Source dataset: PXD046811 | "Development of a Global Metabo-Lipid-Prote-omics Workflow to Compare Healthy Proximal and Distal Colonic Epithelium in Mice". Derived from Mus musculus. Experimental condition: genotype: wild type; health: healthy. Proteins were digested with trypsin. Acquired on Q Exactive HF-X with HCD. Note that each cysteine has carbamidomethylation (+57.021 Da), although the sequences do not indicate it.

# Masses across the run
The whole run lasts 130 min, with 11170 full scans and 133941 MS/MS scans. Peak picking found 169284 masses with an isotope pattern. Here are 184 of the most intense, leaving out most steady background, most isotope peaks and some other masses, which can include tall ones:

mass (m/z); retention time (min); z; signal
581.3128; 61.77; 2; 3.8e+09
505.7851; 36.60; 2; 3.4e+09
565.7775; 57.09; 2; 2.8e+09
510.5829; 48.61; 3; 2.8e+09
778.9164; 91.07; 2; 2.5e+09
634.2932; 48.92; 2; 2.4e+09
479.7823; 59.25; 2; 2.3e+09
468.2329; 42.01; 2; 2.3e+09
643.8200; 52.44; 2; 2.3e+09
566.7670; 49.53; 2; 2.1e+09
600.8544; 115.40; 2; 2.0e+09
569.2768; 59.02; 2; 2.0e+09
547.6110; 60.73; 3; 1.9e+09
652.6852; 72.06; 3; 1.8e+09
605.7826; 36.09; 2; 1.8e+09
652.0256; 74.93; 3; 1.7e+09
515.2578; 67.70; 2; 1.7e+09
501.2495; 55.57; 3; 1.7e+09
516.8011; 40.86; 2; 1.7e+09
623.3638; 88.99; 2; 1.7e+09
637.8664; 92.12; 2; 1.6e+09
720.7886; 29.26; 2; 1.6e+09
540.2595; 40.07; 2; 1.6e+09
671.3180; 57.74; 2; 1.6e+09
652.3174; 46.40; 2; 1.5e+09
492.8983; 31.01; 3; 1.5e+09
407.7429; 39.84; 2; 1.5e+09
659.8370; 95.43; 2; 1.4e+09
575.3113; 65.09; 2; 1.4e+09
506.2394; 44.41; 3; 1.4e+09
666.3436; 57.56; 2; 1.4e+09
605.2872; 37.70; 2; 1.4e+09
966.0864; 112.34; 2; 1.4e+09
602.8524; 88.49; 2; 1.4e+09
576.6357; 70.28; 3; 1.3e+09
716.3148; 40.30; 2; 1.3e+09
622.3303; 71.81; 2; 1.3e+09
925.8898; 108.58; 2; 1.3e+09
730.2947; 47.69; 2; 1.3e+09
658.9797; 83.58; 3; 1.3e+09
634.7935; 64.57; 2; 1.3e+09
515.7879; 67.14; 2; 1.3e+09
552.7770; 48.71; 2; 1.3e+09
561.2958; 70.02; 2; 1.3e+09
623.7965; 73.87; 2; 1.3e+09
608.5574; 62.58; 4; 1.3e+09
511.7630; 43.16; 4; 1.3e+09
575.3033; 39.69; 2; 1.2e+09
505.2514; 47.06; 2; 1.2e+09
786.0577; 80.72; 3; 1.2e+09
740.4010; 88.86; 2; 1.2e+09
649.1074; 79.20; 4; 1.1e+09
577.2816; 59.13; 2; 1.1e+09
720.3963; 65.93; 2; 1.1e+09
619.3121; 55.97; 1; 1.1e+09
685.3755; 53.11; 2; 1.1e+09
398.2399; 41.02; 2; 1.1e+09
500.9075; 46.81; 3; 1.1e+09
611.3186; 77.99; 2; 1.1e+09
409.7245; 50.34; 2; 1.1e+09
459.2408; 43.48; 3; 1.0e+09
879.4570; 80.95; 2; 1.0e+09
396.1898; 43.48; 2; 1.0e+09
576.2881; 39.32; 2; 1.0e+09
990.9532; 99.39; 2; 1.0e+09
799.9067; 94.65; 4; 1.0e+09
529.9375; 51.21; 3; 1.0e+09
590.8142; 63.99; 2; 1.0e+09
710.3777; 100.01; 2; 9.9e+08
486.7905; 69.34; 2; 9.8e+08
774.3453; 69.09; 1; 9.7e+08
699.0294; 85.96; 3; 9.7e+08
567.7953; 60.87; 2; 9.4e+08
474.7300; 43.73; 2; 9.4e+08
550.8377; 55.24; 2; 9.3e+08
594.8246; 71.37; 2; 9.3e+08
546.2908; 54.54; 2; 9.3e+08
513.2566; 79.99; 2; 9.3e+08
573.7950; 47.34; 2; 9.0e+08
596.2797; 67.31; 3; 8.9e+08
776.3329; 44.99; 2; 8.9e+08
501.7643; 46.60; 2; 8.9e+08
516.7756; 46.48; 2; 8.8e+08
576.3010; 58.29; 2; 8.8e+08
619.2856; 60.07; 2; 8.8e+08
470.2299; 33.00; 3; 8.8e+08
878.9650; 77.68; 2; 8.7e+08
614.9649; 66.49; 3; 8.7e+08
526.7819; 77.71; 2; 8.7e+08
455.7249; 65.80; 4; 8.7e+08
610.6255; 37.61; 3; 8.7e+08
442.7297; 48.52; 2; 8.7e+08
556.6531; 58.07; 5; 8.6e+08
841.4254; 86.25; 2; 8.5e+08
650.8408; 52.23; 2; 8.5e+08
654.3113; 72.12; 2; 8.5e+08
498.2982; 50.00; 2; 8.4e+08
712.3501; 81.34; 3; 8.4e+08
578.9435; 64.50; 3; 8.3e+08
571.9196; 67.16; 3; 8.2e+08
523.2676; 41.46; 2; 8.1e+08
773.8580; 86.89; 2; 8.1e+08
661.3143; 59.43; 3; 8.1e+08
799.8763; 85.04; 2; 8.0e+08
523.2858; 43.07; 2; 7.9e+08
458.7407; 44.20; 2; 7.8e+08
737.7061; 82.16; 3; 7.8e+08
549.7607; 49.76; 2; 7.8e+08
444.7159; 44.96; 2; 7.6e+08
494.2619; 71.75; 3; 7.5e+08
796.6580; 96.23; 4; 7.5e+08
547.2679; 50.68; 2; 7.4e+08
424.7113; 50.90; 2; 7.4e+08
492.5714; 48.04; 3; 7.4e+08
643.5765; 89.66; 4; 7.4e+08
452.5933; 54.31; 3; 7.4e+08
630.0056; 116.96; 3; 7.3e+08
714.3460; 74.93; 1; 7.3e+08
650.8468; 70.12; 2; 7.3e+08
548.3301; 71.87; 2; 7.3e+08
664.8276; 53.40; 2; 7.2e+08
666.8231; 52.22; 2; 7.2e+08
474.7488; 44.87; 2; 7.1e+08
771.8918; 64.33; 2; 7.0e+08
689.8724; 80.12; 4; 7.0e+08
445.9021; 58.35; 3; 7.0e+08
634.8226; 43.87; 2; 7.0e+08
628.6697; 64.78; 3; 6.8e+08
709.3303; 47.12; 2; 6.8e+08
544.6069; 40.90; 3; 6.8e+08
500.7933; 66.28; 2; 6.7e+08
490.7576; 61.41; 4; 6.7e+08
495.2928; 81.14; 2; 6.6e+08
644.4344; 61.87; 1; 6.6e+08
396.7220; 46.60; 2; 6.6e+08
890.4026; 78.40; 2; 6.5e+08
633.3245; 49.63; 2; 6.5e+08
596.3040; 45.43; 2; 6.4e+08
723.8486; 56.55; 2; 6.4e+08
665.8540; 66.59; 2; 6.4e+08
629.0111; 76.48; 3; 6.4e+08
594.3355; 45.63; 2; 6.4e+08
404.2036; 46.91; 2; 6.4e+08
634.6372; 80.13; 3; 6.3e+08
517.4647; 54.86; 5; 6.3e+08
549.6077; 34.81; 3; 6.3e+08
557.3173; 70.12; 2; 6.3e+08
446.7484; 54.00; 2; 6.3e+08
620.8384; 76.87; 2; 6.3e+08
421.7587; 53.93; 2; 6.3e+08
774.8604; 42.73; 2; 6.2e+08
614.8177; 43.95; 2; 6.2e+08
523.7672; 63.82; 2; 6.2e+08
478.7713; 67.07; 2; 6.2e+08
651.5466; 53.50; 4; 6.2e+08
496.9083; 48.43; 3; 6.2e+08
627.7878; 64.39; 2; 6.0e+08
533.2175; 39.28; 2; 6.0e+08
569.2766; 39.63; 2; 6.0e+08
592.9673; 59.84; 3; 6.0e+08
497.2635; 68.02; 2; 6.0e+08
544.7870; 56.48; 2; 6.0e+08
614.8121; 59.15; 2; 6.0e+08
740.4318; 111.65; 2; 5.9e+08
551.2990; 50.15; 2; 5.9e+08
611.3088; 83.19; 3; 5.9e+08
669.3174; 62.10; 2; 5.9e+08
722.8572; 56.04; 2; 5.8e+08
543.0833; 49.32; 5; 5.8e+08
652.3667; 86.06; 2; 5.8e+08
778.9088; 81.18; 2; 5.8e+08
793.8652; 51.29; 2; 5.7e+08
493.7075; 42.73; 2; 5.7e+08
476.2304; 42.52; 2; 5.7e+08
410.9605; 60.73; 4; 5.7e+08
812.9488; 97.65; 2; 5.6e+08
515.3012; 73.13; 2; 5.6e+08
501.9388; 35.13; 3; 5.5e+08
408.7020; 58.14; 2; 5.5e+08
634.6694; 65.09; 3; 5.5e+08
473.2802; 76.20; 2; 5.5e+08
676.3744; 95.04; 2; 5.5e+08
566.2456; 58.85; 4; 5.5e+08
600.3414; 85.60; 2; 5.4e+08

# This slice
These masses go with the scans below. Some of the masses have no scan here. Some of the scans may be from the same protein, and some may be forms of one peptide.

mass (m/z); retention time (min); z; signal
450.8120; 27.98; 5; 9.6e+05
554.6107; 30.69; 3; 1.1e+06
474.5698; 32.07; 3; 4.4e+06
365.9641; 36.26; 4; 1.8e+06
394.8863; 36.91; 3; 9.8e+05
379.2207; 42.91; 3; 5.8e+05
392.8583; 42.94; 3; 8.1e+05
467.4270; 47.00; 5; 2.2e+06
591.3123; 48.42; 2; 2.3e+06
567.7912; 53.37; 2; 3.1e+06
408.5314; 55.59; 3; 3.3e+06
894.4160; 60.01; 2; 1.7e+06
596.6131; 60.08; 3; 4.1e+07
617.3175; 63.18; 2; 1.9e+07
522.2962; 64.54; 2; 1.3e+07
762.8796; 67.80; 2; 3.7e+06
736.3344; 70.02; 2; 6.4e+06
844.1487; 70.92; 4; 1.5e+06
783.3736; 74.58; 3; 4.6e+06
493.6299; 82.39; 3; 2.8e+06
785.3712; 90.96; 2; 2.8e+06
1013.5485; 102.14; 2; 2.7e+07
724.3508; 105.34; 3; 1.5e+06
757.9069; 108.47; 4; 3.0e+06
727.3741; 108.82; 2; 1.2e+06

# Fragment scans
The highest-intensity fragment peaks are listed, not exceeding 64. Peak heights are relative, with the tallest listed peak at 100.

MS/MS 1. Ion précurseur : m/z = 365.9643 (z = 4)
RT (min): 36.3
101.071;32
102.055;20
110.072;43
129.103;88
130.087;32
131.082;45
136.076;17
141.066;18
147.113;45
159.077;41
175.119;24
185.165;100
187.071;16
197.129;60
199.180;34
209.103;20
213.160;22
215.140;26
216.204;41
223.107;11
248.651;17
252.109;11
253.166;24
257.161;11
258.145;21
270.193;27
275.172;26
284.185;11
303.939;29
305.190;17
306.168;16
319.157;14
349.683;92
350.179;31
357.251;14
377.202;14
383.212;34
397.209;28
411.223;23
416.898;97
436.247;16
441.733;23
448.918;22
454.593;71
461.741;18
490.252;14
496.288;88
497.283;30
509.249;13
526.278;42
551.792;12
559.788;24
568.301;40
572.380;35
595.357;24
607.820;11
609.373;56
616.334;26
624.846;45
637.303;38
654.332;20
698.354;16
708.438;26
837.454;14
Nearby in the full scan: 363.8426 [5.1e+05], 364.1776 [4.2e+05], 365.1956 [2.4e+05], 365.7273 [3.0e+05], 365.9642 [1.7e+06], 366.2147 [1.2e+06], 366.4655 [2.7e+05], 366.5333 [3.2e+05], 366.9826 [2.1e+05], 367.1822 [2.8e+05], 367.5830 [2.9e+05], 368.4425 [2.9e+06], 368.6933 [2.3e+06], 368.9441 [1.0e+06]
Peaks accounted for:
- a2, 185.165
- y10 3+, 416.898
- y1-H2O, 129.103
- int IRPE, 496.288
- y11 3+, 454.593
- y1, 147.113
- y10 2+, 624.846
- imm. H, 110.072
- y4, 526.278
- y9 2+, 568.301
- y5-NH3, 637.303
- y1-NH3, 130.087
- imm. Q, 101.071
- b6, 708.438
- y10-NH3 2+, 616.334
- y2, 275.172
- y9-NH3 2+, 559.788
- b2, 213.160
- y2-NH3, 258.145
- imm. E, 102.055
- y5, 654.332
- y6 2+, 377.202
- y5-NH3 2+, 319.157
- y8 2+, 490.252
- y4-NH3, 509.249
- y2-H2O, 257.161
Likeliest peptide: VLIRPEVQNHQK
ID confidence: 99%
Could also be: none close
Protein: Pleckstrin homology domain containing, family A member 5 (Plekha5, E9Q6H8)

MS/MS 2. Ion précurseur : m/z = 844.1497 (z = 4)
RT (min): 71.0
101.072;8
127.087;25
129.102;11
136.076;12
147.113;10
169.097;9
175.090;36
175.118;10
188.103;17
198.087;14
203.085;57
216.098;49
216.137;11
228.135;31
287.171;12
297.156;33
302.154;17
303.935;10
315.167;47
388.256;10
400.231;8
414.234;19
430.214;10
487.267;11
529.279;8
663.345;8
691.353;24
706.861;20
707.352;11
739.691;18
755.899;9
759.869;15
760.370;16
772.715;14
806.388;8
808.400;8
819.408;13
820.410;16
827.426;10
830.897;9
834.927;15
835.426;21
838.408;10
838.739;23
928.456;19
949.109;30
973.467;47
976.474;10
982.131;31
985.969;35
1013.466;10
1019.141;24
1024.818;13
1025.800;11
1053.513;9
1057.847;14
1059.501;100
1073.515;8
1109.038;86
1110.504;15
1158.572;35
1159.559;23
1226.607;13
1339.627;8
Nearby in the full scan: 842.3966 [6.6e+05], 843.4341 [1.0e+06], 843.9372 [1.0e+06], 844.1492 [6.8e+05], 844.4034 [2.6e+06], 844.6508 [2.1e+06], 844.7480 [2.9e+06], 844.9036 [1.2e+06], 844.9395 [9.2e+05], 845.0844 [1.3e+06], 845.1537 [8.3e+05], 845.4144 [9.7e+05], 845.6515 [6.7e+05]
Peaks accounted for:
- b2, 203.085
- int GSA, 216.098
- int QVS, 315.167
- y19 2+, 973.467
- a2, 175.090
- int QVS-H2O, 297.156
- y28 3+, 982.131
- y27 3+, 949.109
- y6, 691.353
- int VQVS, 414.234
- b3, 302.154
- int GSA-H2O, 198.087
- y30 3+, 1057.847
- y29 3+, 1024.818
- y7, 819.408
- imm. Y, 136.076
- y4, 487.267
- b4, 430.214
- y1, 175.118
- y16 2+, 830.897
- y9, 1053.513
- b5, 529.279
- y13, 1339.627
- y3, 400.231
- imm. Q, 101.072
- y21 2+, 1073.515
Likeliest peptide: AMVQVSDQTMHSIPTSPSHGSAAAYQGFSPQR
ID confidence: 90%
Could also be: none close
Protein: Pleckstrin homology domain containing, family A member 5 (Plekha5, E9Q6H8)

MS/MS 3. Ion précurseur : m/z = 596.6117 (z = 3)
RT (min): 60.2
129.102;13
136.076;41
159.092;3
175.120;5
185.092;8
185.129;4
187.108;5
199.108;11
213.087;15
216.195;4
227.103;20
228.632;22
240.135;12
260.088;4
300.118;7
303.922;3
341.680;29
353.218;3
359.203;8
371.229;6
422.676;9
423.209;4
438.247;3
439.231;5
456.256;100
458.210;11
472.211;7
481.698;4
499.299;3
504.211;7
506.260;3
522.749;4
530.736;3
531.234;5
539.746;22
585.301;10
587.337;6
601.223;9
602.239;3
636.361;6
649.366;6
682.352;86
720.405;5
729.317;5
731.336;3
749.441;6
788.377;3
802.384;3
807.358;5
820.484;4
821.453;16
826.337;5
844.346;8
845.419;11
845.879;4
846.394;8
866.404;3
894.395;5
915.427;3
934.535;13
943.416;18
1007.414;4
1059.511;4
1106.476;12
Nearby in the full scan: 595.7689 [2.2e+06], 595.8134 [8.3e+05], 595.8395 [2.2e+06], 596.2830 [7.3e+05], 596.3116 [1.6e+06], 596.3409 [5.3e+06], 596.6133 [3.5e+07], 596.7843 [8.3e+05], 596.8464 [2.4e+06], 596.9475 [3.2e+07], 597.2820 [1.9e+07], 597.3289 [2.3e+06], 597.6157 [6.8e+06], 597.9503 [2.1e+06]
Peaks accounted for:
- y4, 456.256
- y6, 682.352
- imm. Y, 136.076
- y6 2+, 341.680
- y4 2+, 228.632
- int PE, 227.103
- b8, 943.416
- b2, 213.087
- b9, 1106.476
- int PE-CO, 199.108
- y7, 845.419
- y5, 585.301
- b7 2+, 422.676
- b5, 601.223
- b7, 844.346
- y3, 359.203
- a2, 185.092
- b8 2+, 472.211
- b3, 300.118
- b6, 729.317
- y1, 175.120
- b14 2+, 807.358
- y4-NH3, 439.231
- b7-H2O, 826.337
- y7 2+, 423.209
- y14 2+, 845.879
- y9, 1059.511
- imm. W, 159.092
- y13 2+, 788.377
- int KDVY, 506.260
- y4-H2O, 438.247
Likeliest peptide: PDSWDKDVYPEPPSR
ID confidence: 99%
Could also be: none close
Protein: NADH dehydrogenase [ubiquinone] 1 beta subcomplex subunit 10 (Ndufb10, Q9DCS9)

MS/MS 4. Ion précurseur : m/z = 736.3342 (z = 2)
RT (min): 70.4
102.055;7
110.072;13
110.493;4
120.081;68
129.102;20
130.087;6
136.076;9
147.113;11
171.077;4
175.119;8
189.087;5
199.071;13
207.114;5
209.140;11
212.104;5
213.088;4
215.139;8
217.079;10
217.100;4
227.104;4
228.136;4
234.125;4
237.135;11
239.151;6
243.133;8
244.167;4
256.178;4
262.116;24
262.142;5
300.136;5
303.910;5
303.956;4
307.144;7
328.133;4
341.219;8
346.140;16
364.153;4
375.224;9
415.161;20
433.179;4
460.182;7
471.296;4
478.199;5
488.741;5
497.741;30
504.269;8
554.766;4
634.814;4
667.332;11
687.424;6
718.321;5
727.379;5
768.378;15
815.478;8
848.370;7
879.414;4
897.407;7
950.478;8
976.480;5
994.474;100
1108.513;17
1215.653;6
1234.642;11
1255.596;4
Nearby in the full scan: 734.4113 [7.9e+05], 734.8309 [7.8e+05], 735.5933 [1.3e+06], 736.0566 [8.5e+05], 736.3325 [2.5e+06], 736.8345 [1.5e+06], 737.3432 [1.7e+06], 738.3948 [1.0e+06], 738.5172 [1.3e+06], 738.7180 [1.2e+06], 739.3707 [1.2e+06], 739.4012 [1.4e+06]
Peaks accounted for:
- y8, 994.474
- imm. F, 120.081
- y8 2+, 497.741
- y1-H2O, 129.102
- y9, 1108.513
- b3-H2O, 346.140
- y6, 768.378
- b2-H2O, 199.071
- y1, 147.113
- y5, 667.332
- b2, 217.079
- imm. Y, 136.076
- y3, 375.224
- int EL, 243.133
- int EL-CO, 215.139
- y4, 504.269
- a1, 102.055
- y7, 897.407
- b4-H2O, 460.182
- y1-NH3, 130.087
- a2, 189.087
- y2, 262.142
- y8-H2O 2+, 488.741
- b4, 478.199
- int NP, 212.104
- y8-H2O, 976.480
- int PE, 227.104
- y10, 1255.596
- b3, 364.153
- y9 2+, 554.766
- y7-H2O, 879.414
Likeliest peptide: ESFNPETYELDK
ID confidence: 99%
Could also be: none close
Protein: Selenide, water dikinase 1 (Sephs1, Q8BH69)

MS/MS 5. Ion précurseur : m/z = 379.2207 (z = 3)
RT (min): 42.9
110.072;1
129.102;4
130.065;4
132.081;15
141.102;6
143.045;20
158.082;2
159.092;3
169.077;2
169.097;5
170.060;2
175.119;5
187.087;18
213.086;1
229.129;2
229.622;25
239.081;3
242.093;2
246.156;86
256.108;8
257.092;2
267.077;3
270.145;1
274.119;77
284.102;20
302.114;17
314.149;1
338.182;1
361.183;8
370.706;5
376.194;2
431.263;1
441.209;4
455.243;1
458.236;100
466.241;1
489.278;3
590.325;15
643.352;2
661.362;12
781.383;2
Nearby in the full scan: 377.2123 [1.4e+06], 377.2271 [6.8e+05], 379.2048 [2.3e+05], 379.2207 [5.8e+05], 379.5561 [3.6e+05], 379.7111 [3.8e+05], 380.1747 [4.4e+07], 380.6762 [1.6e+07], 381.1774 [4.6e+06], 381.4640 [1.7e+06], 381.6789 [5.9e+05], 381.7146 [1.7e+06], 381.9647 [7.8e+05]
Peaks accounted for:
- y1, 175.119
- y6, 781.383
- y3, 466.241
- y7 2+, 455.243
- y2, 338.182
Likeliest peptide: IIKDVTQYR
ID confidence: 90%
Could also be: none close
Protein: Collagen alpha-5(VI) chain (Col6a5, A6H584) (or a close relative)

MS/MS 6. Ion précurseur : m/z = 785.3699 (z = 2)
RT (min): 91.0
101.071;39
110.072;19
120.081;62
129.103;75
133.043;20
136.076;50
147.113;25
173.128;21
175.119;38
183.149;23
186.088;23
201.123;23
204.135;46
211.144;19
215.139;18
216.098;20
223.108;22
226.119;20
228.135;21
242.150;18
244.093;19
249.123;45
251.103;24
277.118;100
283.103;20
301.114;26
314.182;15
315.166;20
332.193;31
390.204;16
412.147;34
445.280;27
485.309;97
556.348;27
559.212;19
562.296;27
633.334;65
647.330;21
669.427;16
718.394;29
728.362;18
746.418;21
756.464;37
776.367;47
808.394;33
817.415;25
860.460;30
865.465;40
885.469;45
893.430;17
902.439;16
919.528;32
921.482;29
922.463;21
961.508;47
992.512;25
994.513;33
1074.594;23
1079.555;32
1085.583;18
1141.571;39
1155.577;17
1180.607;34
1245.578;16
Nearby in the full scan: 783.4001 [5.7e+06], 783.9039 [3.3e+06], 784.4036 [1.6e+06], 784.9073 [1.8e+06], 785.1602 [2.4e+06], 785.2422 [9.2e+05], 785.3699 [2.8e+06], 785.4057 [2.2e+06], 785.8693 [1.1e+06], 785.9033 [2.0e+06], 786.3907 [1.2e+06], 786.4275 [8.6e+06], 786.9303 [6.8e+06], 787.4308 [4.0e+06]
Peaks accounted for:
- y1-H2O, 129.103
- imm. F, 120.081
- parent-H2O 2+, 776.367
- y2, 204.135
- y7, 865.465
- a1, 101.071
- y9, 1141.571
- b4-NH3, 412.147
- y8, 994.513
- y3, 332.193
- y6, 718.394
- y4, 445.280
- b3, 301.114
- y1, 147.113
- a2, 216.098
- y3-NH3, 315.166
- b3-H2O, 283.103
- imm. C(cam), 133.043
- b2, 244.093
- b5-NH3, 559.212
- y3-H2O, 314.182
Likeliest peptide: QDGQFEFCLLQGK
ID confidence: 99%
Could also be: none close
Protein: Gasdermin-E (Gsdme, Q9Z2D3)

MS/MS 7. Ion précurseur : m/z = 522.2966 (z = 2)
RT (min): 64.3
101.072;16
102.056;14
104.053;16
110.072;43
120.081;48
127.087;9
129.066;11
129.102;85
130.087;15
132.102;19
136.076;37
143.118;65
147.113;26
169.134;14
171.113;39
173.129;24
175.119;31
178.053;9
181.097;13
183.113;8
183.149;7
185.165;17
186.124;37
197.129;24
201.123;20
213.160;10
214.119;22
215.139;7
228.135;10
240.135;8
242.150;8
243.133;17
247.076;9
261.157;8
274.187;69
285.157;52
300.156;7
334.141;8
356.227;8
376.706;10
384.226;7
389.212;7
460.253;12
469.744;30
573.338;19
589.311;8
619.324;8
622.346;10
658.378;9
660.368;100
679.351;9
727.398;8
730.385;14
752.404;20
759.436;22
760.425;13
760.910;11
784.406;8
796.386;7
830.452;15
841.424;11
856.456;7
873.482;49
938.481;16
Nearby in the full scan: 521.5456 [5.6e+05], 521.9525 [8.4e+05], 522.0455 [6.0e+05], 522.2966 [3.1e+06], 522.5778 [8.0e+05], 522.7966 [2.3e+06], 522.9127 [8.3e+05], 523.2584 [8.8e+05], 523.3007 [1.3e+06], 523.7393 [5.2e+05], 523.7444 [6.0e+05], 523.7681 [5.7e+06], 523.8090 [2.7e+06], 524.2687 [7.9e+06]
Peaks accounted for:
- y6, 660.368
- y2, 274.187
- a2, 143.118
- b3, 285.157
- y8, 873.482
- b2, 171.113
- y1, 175.119
- y7, 759.436
- b8-H2O, 752.404
- y5, 573.338
- y4, 460.253
- a4, 356.227
- int LAD, 300.156
- y3, 389.212
- b4, 384.226
- y8-NH3, 856.456
Likeliest peptide: AVNVSLADVR
ID confidence: 99%
Could also be: none close
Protein: Pleckstrin homology domain containing, family A member 5 (Plekha5, E9Q6H8)

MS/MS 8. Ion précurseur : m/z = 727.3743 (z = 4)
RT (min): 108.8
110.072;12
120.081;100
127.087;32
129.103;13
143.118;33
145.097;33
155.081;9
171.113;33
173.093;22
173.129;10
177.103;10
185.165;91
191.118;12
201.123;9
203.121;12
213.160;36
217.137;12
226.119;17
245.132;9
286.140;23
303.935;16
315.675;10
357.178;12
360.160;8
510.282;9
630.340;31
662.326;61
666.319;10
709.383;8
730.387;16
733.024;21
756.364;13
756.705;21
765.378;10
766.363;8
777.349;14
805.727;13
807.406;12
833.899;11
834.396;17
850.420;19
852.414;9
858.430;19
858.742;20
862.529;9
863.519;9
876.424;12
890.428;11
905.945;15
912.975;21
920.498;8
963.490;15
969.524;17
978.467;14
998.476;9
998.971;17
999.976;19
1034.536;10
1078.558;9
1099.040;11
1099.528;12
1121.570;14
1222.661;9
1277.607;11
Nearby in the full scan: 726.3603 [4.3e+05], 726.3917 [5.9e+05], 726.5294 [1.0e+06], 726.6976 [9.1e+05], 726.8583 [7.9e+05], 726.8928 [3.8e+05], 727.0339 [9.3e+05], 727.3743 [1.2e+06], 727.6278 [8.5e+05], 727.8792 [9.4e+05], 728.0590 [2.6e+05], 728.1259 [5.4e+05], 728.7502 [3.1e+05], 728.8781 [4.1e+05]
Peaks accounted for:
- b7, 662.326
- a2, 143.118
- b2, 171.113
- y17 2+, 912.975
- b22 2+, 1121.570
- b21-H2O 2+, 1034.536
Likeliest peptide: IGSMSSVTSTKEVADSPPPLTRSNTANR picked at isotope +3
ID confidence: 35%
Could also be: none of these (65%)
Protein: Protein ITPRID2 (Itprid2, Q922B9), if the peptide is right

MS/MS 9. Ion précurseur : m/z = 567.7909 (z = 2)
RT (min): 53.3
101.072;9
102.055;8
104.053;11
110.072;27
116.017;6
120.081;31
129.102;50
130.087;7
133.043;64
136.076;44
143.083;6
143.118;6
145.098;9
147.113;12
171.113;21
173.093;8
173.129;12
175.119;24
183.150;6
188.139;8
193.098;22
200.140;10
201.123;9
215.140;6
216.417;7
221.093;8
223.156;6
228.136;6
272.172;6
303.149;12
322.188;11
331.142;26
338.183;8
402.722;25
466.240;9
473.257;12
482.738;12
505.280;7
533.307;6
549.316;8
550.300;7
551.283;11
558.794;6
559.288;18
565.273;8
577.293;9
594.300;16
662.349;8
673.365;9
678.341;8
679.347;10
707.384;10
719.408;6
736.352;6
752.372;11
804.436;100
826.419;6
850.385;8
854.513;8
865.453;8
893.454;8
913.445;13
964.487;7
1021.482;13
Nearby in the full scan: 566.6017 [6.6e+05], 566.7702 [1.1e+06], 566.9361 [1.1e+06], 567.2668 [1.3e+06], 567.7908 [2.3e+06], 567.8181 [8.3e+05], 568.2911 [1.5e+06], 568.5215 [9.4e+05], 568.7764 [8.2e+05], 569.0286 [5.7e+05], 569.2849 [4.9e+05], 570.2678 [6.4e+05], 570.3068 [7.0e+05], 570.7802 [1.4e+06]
Peaks accounted for:
- y6, 804.436
- imm. C(cam), 133.043
- imm. Y, 136.076
- b3, 331.142
- y6 2+, 402.722
- y1, 175.119
- b2, 171.113
- y4, 594.300
- y8, 1021.482
- a3, 303.149
- y7 2+, 482.738
- y5, 707.384
- imm. Q, 101.072
- y3, 466.240
- y2, 338.183
- a2, 143.118
Likeliest peptide: LGCPLQQYR
ID confidence: 99%
Could also be: none close
Protein: Protein phosphatase Slingshot homolog 3 (Ssh3, Q8K330)

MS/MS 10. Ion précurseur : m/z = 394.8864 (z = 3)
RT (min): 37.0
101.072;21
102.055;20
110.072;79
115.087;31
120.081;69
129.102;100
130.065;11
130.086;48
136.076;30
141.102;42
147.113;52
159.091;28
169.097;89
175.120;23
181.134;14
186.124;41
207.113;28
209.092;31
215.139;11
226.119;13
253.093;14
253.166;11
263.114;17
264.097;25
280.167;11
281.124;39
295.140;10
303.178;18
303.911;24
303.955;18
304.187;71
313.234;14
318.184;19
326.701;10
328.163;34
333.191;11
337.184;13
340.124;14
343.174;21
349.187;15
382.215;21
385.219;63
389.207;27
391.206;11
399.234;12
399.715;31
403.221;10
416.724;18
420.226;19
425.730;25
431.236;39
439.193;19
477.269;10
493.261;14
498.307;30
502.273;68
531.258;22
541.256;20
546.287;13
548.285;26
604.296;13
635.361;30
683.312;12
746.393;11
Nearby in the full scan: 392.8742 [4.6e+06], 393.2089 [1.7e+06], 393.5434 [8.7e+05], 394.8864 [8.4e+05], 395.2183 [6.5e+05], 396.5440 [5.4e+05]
Peaks accounted for:
- y1-H2O, 129.102
- imm. H, 110.072
- b3, 385.219
- y1, 147.113
- y1-NH3, 130.086
- y6 2+, 399.715
- b5, 635.361
- b4, 498.307
- imm. W, 159.091
- parent-NH3 3+, 389.207
- y4, 548.285
- b7 2+, 425.730
- y4-NH3, 531.258
- y5 2+, 343.174
- b6 2+, 382.215
- imm. Q, 101.072
- y3, 420.226
- b5 2+, 318.184
- b7-H2O 2+, 416.724
- y2, 333.191
- b2-NH3, 253.166
- y6-NH3 2+, 391.206
- b6-NH3, 746.393
Likeliest peptide: LRDLHQSWK
ID confidence: 99%
Could also be: none close
Protein: Geranylgeranyl transferase type-1 subunit beta (Pggt1b, Q8BUY9)

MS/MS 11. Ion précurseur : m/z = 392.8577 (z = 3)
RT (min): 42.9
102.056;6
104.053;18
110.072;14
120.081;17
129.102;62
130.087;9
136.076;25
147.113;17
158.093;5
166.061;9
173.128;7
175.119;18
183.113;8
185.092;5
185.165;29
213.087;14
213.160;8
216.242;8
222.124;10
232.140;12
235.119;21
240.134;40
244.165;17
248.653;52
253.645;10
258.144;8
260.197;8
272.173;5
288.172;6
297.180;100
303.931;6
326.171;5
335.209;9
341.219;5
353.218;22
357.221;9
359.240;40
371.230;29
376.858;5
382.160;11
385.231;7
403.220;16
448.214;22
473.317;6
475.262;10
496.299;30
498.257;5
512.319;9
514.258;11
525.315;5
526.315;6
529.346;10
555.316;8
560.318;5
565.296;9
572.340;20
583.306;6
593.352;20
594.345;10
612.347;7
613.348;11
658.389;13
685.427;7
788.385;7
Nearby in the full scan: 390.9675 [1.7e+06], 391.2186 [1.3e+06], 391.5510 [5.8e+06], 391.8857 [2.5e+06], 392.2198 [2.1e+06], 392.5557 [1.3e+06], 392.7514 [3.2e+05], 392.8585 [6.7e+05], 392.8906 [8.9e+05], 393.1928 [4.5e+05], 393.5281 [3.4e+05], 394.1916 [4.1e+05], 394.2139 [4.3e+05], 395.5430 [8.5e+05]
Peaks accounted for:
- y1-H2O, 129.102
- imm. Y, 136.076
- imm. M, 104.053
- y1, 147.113
- y8-H2O 2+, 514.258
- y1-NH3, 130.087
- y2, 260.197
- y6, 788.385
- imm. E, 102.056
Likeliest peptide: MEKDYSYLK
ID confidence: 90%
Could also be: none close
Protein: Cytospin-B (Specc1, Q5SXY1)

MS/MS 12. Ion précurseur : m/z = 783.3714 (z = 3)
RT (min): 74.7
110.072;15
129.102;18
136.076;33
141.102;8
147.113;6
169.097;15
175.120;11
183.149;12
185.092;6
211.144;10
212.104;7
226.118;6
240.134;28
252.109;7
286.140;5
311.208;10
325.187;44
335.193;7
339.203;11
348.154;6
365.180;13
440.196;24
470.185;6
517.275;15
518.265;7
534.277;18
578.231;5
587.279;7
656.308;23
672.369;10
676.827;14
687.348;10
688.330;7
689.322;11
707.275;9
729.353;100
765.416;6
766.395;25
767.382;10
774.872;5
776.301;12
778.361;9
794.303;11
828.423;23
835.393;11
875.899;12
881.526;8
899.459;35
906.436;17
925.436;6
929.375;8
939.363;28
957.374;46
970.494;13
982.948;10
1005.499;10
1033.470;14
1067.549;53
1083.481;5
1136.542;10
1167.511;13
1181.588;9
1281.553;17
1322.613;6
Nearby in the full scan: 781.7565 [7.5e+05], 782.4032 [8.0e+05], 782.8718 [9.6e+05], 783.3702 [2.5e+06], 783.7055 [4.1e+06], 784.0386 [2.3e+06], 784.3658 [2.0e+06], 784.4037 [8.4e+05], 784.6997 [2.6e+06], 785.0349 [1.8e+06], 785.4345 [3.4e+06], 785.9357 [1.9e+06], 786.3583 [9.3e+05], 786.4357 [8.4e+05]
Peaks accounted for:
- y6, 729.353
- y10, 1067.549
- b7, 957.374
- int PLN, 325.187
- y8, 899.459
- imm. Y, 136.076
- int PAA, 240.134
- b7-H2O, 939.363
- y7, 828.423
- y10 2+, 534.277
- b10, 1281.553
- y4, 517.275
- int PA, 169.097
- imm. H, 110.072
- b9, 1167.511
- y6 2+, 365.180
- y9, 970.494
- b6-H2O, 776.301
- int PL-CO, 183.149
- y1, 175.120
- int PAAV, 339.203
- b6, 794.303
- int PL, 211.144
- b5, 707.275
- y11, 1181.588
- int PA-CO, 141.102
- a7, 929.375
- int NP, 212.104
- b2, 252.109
- int SYP, 348.154
- b7-H2O 2+, 470.185
- b4, 578.231
Likeliest peptide: HNYYESYPLNPAAVPDNVER
ID confidence: 99%
Could also be: none close
Protein: Bifunctional arginine demethylase and lysyl-hydroxylase JMJD6 (Jmjd6, Q9ERI5)

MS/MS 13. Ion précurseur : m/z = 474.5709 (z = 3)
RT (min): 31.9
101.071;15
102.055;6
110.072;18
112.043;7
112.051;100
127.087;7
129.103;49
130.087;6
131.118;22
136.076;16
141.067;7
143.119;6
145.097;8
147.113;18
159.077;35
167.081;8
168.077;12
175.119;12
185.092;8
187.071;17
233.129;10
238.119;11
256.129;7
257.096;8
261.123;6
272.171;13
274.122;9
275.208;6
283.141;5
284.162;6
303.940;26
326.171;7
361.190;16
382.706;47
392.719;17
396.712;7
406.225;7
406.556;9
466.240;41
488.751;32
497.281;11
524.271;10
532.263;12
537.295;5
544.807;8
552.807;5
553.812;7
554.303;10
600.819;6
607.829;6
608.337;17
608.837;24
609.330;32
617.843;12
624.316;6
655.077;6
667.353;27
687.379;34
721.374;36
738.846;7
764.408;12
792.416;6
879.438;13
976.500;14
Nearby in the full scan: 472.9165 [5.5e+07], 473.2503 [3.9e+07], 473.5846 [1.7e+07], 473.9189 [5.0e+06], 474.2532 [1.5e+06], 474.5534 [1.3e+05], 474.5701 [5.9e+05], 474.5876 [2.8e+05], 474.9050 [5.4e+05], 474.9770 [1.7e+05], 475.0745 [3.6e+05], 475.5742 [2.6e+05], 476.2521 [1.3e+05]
Peaks accounted for:
- y6, 721.374
- y9 2+, 488.751
- imm. H, 110.072
- y6 2+, 361.190
- imm. Q, 101.071
- y9, 976.500
- y2, 272.171
- y8, 879.438
- y1, 175.119
- y10 2+, 524.271
- b2, 274.122
- y7 2+, 396.712
- y7, 792.416
- y5, 624.316
- y4, 537.295
Likeliest peptide: LCTAPSAPSQHPR
ID confidence: 99%
Could also be: none close
Protein: GTP-binding protein REM 1 (Rem1, O35929)

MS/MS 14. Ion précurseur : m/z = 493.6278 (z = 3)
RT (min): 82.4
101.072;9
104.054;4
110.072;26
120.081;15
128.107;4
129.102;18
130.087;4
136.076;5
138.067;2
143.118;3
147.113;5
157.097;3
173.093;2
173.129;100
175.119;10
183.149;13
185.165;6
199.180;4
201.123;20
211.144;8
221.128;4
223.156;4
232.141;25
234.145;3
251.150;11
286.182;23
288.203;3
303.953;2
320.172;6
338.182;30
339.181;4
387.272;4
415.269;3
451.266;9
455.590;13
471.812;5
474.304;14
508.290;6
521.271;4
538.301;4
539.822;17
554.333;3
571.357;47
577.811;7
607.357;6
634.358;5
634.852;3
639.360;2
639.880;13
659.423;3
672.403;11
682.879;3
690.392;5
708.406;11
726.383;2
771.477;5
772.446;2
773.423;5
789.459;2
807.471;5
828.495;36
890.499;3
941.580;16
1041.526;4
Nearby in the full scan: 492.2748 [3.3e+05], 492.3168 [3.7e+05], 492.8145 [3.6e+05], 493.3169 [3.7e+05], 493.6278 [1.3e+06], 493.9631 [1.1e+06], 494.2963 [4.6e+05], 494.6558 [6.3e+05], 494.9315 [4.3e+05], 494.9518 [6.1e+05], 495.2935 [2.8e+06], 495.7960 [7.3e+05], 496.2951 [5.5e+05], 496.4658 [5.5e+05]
Peaks accounted for:
- a2, 173.129
- y5, 571.357
- y8, 828.495
- int SLH, 338.182
- imm. H, 110.072
- y5 2+, 286.182
- b2, 201.123
- int GV-CO, 129.102
- y10 2+, 539.822
- y9, 941.580
- y4, 474.304
- y12 2+, 639.880
- int LH, 251.150
- y6, 672.403
- b7, 708.406
- y1, 175.119
- int SLHL, 451.266
- int SLH-H2O, 320.172
- b7-H2O, 690.392
- y7, 771.477
- b8, 807.471
- int LH-CO, 223.156
- y3, 387.272
- b5, 538.301
- int GV, 157.097
- y2, 288.203
- y5-NH3, 554.333
- b8-H2O, 789.459
Likeliest peptide: TVSLHLGVTPSVLR
ID confidence: 99%
Could also be: none close
Protein: Tripeptidyl-peptidase 1 (Tpp1, O89023)

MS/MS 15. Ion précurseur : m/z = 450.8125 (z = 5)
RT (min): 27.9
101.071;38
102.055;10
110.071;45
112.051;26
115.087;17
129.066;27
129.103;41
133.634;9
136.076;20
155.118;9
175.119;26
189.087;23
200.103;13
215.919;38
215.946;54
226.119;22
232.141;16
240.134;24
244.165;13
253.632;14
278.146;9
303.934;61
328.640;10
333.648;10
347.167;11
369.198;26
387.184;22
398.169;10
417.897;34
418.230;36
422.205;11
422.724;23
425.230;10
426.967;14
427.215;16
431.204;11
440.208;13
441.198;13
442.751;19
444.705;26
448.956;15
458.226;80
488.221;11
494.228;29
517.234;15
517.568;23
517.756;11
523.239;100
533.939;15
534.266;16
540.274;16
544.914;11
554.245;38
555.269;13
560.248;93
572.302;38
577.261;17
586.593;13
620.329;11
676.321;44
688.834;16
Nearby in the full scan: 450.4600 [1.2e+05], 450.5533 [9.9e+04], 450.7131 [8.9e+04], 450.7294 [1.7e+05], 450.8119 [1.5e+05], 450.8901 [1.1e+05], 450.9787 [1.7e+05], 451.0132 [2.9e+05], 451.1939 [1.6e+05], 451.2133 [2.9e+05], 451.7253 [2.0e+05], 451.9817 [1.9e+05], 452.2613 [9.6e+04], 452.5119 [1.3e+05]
Peaks accounted for:
- y13 3+, 523.239
- b4, 458.226
- imm. H, 110.071
- y11 2+, 676.321
- imm. Q, 101.071
- y12 3+, 494.228
- y1, 175.119
- y3, 369.198
- b2-H2O, 240.134
- b3, 387.184
- y2, 232.141
- y4 2+, 253.632
- b4-H2O, 440.208
- b5, 555.269
- b4-NH3, 441.198
- imm. E, 102.055
- y6 2+, 398.169
- y5 2+, 333.648
- b5 2+, 278.146
Likeliest peptide: KEEAPQSEGTRLEECHHGR
ID confidence: 99%
Could also be: none close
Protein: Protein ITPRID2 (Itprid2, Q922B9)

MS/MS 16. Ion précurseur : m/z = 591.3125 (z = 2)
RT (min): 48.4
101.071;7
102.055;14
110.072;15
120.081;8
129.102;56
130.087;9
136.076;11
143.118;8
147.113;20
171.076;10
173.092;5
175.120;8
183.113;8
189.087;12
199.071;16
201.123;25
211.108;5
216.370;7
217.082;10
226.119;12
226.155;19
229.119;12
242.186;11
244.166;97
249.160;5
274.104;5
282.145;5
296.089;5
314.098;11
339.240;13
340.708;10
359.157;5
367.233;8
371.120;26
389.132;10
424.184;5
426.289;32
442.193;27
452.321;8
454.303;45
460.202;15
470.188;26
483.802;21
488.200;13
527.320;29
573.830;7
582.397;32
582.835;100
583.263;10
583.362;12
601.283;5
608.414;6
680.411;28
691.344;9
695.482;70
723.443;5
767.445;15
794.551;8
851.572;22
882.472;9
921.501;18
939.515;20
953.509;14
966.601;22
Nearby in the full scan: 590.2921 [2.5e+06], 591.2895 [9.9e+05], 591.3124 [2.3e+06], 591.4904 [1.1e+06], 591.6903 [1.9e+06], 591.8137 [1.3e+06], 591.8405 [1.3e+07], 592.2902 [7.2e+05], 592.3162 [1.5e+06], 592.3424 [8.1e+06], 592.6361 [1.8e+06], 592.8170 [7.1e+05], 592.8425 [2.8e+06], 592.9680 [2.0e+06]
Peaks accounted for:
- y6, 680.411
- a2, 201.123
- y7, 767.445
- a1, 102.055
- y9, 953.509
- y5, 583.362
- b2, 229.119
- y6 2+, 340.708
- y8, 882.472
- y1, 175.120
- b2-H2O, 211.108
- b3-H2O, 282.145
Likeliest peptide: EVADSPPPLTR
ID confidence: 90%
Could also be: none close
Protein: Protein ITPRID2 (Itprid2, Q922B9)
Likely co-fragmented peptide: ESDGVLKPLPK, 2+, precursor 591.84. Ions: y1 147.113, b2 217.082, y2 244.166, b4 389.132, y4 454.303, b5 488.200, y5 582.397, b6 601.283, y6 695.482, y7 794.551, y8 851.572, b9 939.515, y9 966.601

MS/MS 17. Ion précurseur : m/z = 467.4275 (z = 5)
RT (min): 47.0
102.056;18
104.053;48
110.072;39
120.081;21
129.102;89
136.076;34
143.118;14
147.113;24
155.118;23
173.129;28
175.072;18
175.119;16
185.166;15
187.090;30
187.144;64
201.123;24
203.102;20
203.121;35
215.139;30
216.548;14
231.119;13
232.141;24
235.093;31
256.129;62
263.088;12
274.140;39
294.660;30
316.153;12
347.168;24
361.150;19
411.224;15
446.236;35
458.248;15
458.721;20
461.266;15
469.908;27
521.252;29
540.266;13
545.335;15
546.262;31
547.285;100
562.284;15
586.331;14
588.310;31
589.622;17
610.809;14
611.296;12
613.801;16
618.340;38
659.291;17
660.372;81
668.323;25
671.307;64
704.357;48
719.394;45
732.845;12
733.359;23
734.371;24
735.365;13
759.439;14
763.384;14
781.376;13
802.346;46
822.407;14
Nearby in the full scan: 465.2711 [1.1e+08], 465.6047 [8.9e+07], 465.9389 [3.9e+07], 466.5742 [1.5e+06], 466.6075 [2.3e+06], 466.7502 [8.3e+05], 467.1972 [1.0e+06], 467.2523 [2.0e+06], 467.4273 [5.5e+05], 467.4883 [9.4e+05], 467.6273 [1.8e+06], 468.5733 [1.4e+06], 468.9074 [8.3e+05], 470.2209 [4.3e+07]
Peaks accounted for: -
Likeliest peptide: no peptide assigned

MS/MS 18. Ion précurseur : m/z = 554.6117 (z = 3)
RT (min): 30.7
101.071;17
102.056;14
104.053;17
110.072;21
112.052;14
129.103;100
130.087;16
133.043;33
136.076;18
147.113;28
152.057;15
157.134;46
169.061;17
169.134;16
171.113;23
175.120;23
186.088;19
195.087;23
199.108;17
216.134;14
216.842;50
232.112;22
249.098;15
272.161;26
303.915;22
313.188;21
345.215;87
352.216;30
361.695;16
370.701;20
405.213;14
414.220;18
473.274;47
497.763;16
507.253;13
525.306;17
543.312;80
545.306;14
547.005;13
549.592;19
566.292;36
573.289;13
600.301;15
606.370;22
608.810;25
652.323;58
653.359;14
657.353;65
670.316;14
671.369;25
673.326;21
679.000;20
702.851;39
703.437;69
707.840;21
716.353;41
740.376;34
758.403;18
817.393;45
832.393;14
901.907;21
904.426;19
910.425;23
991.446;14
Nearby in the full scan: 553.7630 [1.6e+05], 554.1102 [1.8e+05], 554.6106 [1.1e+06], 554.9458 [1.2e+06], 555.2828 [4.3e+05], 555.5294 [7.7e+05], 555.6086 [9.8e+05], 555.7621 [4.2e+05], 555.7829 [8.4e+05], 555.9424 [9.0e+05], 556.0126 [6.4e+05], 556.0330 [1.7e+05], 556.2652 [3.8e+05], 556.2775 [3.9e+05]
Peaks accounted for:
- y1-H2O, 129.103
- y3, 345.215
- y5, 543.312
- y6, 657.353
- b5, 473.274
- y7, 817.393
- imm. C(cam), 133.043
- y1, 147.113
- y5 2+, 272.161
- b7, 671.369
- b14 2+, 707.840
- b8-H2O 2+, 370.701
- y8, 904.426
- b9-H2O 2+, 414.220
- b8, 758.403
- y5-H2O, 525.306
- y1-NH3, 130.087
- b7-H2O, 653.359
- y9, 991.446
Likeliest peptide: KLGSSPTSSCNPTPTK
ID confidence: 99%
Could also be: none close
Protein: Cytospin-B (Specc1, Q5SXY1)

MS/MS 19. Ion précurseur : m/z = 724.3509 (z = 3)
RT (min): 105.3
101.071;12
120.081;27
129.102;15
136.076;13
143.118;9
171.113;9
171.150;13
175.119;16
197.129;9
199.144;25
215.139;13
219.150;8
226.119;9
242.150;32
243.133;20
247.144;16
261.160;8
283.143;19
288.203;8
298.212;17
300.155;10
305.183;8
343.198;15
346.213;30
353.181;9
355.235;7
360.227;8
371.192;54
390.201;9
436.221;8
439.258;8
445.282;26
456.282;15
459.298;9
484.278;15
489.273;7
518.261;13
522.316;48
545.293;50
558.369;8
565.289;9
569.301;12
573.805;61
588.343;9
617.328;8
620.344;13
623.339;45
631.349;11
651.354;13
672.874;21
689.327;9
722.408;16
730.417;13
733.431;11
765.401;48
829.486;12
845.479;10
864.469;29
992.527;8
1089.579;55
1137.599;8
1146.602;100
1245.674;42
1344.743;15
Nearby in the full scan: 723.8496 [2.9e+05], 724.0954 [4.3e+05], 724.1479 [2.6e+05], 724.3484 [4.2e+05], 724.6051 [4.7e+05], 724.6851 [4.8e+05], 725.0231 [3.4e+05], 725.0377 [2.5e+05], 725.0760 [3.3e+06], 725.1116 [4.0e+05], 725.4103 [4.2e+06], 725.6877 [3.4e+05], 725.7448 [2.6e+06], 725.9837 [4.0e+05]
Peaks accounted for:
- y1-H2O, 129.102
- y6, 620.344
- y8-NH3, 829.486
- y7, 733.431
- b6, 689.327
- y3, 305.183
- y4, 436.221
Likeliest peptide: KADCTITM[Oxidation]ADSDLLALMTGK
ID confidence: 90%
Could also be: none close
Protein: Sterol carrier protein 2 (Scp2, P32020)
Likely co-fragmented peptide: AGIEIFVVVVGPQVNEPHIR, 3+, precursor 725.08. Ions: y1 175.119, b3 242.150, y2 288.203, b4 371.192, b5 484.278, y4 522.316, b6 631.349, y5 651.354, b7 730.417, y6 765.401, y7 864.469, y8 992.527, y9 1089.579, y10 1146.602, y11 1245.674, y12 1344.743

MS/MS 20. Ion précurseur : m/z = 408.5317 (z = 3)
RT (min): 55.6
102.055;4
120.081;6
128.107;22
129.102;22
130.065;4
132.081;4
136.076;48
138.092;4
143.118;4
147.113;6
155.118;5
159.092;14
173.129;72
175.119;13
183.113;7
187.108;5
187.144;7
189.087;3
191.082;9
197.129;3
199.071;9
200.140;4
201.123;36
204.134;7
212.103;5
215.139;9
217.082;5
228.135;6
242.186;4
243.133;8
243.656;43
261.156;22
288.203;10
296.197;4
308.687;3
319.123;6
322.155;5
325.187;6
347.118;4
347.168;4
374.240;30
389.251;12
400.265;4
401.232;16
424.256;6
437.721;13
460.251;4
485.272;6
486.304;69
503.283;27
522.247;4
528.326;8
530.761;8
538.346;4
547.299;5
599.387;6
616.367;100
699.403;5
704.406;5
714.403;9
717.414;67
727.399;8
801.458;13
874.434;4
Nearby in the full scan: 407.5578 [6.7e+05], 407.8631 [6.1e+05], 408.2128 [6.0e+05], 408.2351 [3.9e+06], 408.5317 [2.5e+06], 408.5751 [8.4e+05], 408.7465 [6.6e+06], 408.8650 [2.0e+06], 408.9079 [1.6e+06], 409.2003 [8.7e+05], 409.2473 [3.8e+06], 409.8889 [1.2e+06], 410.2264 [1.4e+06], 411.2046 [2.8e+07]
Peaks accounted for:
- imm. Y, 136.076
- y1-H2O, 129.102
- imm. W, 159.092
- y6 2+, 437.721
- y5, 714.403
- y4, 528.326
- y7 2+, 530.761
- y1, 147.113
- a2, 322.155
- y7-NH3 2+, 522.247
- y6, 874.434
- y3, 400.265
Likeliest peptide: YWCWQRPK
ID confidence: 90%
Could also be: none close
Protein: Gasdermin-E (Gsdme, Q9Z2D3)

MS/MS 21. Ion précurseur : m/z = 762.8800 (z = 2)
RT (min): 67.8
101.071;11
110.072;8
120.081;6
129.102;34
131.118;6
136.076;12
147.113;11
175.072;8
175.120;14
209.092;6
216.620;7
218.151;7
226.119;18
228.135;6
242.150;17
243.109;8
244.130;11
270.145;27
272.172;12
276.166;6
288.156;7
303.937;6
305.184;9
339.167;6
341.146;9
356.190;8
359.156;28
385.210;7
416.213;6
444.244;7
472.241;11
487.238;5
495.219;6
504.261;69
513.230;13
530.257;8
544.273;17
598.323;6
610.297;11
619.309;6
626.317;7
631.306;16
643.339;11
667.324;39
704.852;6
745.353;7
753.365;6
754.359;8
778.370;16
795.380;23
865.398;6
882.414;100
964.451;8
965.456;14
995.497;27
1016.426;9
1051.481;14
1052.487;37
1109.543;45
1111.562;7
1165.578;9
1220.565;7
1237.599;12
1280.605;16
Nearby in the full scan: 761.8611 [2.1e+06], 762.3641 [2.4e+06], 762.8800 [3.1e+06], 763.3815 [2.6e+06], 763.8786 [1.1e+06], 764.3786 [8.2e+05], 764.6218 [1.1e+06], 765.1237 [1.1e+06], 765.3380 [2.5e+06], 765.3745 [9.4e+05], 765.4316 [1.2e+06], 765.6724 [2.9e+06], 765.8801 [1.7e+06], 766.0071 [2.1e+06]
Peaks accounted for:
- y7, 882.414
- y4, 504.261
- y9, 1109.543
- y5, 667.324
- b3-H2O, 270.145
- y8, 995.497
- y6, 795.380
- int LQ, 242.150
- y1, 175.120
- b5-NH3, 513.230
- y10, 1237.599
- imm. Y, 136.076
- y10-H2O 2+, 610.297
- b6, 643.339
- imm. Q, 101.071
- b2, 175.072
- int QN, 243.109
- parent-NH3 2+, 754.359
- b5, 530.257
- b3, 288.156
- b6-NH3, 626.317
- y10-NH3, 1220.565
- b4, 416.213
- y7-NH3, 865.398
- y10 2+, 619.309
- int NL, 228.135
- y2, 276.166
- y4-NH3, 487.238
Likeliest peptide: SSLQNLSQYPMTR
ID confidence: 99%
Could also be: none close
Protein: Protein ITPRID2 (Itprid2, Q922B9)
Likely co-fragmented peptide: DKDISWFSPNGEK, 2+, precursor 761.86. Ions: y1 147.113, b2 244.130, b3 359.156, b4 472.241, y5 544.273, y6 631.306, b6 745.353, y7 778.370, y8 964.451, y9 1051.481

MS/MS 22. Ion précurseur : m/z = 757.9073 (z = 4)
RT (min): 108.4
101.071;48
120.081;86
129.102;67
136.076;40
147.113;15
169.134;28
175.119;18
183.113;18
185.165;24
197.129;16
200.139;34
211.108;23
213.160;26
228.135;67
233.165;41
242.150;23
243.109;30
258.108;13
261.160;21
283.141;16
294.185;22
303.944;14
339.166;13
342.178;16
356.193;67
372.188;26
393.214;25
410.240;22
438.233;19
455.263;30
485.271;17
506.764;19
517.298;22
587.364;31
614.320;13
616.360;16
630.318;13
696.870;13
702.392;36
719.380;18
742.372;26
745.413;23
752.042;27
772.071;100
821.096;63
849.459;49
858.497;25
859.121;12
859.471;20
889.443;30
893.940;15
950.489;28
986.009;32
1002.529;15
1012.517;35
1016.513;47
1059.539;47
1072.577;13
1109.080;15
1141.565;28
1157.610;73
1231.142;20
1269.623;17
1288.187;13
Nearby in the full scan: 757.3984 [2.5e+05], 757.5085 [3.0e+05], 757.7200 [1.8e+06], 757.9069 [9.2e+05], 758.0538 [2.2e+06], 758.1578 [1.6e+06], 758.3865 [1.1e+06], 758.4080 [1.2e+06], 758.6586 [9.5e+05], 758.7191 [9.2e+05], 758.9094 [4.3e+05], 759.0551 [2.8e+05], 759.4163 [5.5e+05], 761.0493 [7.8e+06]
Peaks accounted for:
- y20 3+, 772.071
- imm. F, 120.081
- y20 2+, 1157.610
- y1-H2O, 129.102
- b2, 228.135
- b3, 356.193
- y21 3+, 821.096
- imm. Q, 101.071
- y18 2+, 1059.539
- int IF-CO, 233.165
- imm. Y, 136.076
- a2, 200.139
- int NQ, 243.109
- b4, 455.263
- int PV-CO, 169.134
- int VI, 213.160
- y8, 858.497
- int VI-CO, 185.165
- b2-NH3, 211.108
- y7, 745.413
- y5, 517.298
- int IF, 261.160
- y21 2+, 1231.142
- b4-NH3, 438.233
- y6, 616.360
- int PV, 197.129
- int NQV, 342.178
- y19 2+, 1109.080
- y1, 147.113
- y10, 1072.577
- b3-NH3, 339.166
Likeliest peptide: LNQVIFPVSYNDKFYKDVLEVGELAK
ID confidence: 99%
Could also be: none close
Protein: N-alpha-acetyltransferase 50 (Naa50, Q6PGB6)

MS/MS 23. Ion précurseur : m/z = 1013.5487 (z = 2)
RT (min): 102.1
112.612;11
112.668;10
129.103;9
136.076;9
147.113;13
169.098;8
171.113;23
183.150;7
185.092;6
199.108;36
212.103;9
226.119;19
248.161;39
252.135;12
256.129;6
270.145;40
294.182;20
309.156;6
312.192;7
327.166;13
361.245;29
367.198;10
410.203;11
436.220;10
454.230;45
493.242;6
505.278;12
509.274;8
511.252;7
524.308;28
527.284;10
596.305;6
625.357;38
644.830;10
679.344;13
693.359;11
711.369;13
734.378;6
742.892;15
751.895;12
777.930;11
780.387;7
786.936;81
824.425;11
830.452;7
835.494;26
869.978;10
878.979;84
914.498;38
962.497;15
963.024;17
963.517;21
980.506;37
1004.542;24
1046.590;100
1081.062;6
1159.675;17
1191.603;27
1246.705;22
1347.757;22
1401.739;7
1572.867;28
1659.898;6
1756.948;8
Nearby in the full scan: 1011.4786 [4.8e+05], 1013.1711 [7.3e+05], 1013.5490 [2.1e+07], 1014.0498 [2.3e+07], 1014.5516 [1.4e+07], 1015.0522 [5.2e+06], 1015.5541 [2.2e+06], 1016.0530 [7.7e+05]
Peaks accounted for:
- y9, 1046.590
- y16 2+, 878.979
- y14 2+, 786.936
- b5, 454.230
- b3, 270.145
- y2, 248.161
- y17 2+, 914.498
- y5, 625.357
- b10, 980.506
- b2, 199.108
- y3, 361.245
- y14, 1572.867
- y4, 524.308
- b12, 1191.603
- y7, 835.494
- parent-H2O 2+, 1004.542
- a2, 171.113
- y11, 1246.705
- y12, 1347.757
- int PIT-H2O, 294.182
- int PQ, 226.119
- y10, 1159.675
- y18 2+, 963.024
- b10-H2O, 962.497
- y1, 147.113
- b7, 679.344
- int PQT, 327.166
- b3-H2O, 252.135
- y14-H2O 2+, 777.930
- int PSPQ, 410.203
- b4, 367.198
- y16-H2O 2+, 869.978
- b5-H2O, 436.220
- int PQTSL, 527.284
- imm. Y, 136.076
- int PN, 212.103
- y1-H2O, 129.103
- y16, 1756.948
- int PA, 169.098
- int PSPQT, 511.252
- b8, 780.387
- y15 2+, 830.452
- int PIT, 312.192
- b14, 1401.739
- y15, 1659.898
- int PS, 185.092
- int APS, 256.129
- int PNP, 309.156
Likeliest peptide: TPAPSPQTSLPNPITYLTK
ID confidence: 99%
Could also be: none close
Protein: NADH dehydrogenase [ubiquinone] 1 beta subcomplex subunit 10 (Ndufb10, Q9DCS9)

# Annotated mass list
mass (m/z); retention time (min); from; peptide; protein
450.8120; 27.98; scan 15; KEEAPQSEGTRLEECHHGR; Itprid2
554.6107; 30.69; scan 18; KLGSSPTSSCNPTPTK; Specc1
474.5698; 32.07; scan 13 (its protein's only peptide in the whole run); LCTAPSAPSQHPR; Rem1 (rests on one peptide)
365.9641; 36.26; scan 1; VLIRPEVQNHQK; Plekha5
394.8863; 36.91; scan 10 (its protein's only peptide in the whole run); LRDLHQSWK; Pggt1b (rests on one peptide)
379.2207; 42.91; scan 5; IIKDVTQYR; Col6a5 (or a close relative)
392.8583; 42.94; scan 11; MEKDYSYLK; Specc1
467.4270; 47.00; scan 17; unlabelled; -
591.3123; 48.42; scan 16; EVADSPPPLTR; Itprid2
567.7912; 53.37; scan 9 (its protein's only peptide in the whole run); LGCPLQQYR; Ssh3 (rests on one peptide)
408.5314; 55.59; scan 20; YWCWQRPK; Gsdme
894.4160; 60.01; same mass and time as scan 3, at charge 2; PDSWDKDVYPEPPSR; Ndufb10
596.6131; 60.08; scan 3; PDSWDKDVYPEPPSR; Ndufb10
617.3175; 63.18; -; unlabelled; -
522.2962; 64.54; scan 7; AVNVSLADVR; Plekha5
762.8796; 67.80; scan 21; SSLQNLSQYPMTR; Itprid2
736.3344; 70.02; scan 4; ESFNPETYELDK; Sephs1
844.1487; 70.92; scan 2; AMVQVSDQTMHSIPTSPSHGSAAAYQGFSPQR; Plekha5
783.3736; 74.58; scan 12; HNYYESYPLNPAAVPDNVER; Jmjd6
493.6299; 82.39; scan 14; TVSLHLGVTPSVLR; Tpp1
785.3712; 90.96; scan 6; QDGQFEFCLLQGK; Gsdme
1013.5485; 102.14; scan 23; TPAPSPQTSLPNPITYLTK; Ndufb10
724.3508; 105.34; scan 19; KADCTITM[Oxidation]ADSDLLALMTGK; Scp2
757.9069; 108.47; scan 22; LNQVIFPVSYNDKFYKDVLEVGELAK; Naa50
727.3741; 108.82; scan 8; IGSMSSVTSTKEVADSPPPLTRSNTANR picked at isotope +3 (only a guess); Itprid2, if the peptide is right

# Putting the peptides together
- Scans 1, 2 and 7: 3 peptides of Pleckstrin homology domain containing, family A member 5 (Plekha5, E9Q6H8). These scans cover residues 305-316, 385-394 and 535-566 of its 1269 residues.
- Scans 3 and 23: 2 peptides of NADH dehydrogenase [ubiquinone] 1 beta subcomplex subunit 10 (Ndufb10, Q9DCS9). These scans cover residues 2-35 of its 176 residues.
- Scans 6 and 20: 2 peptides of Gasdermin-E (Gsdme, Q9Z2D3). These scans cover residues 43-50 and 228-240 of its 512 residues.
- Scans 11 and 18: 2 peptides of Cytospin-B (Specc1, Q5SXY1). These scans cover residues 129-144 and 622-630 of its 1067 residues.
- Scans 15, 16 and 21: 3 peptides of Protein ITPRID2 (Itprid2, Q922B9). These scans cover residues 277-287, 808-826 and 918-930 of its 1252 residues. Scan 8 may belong here too.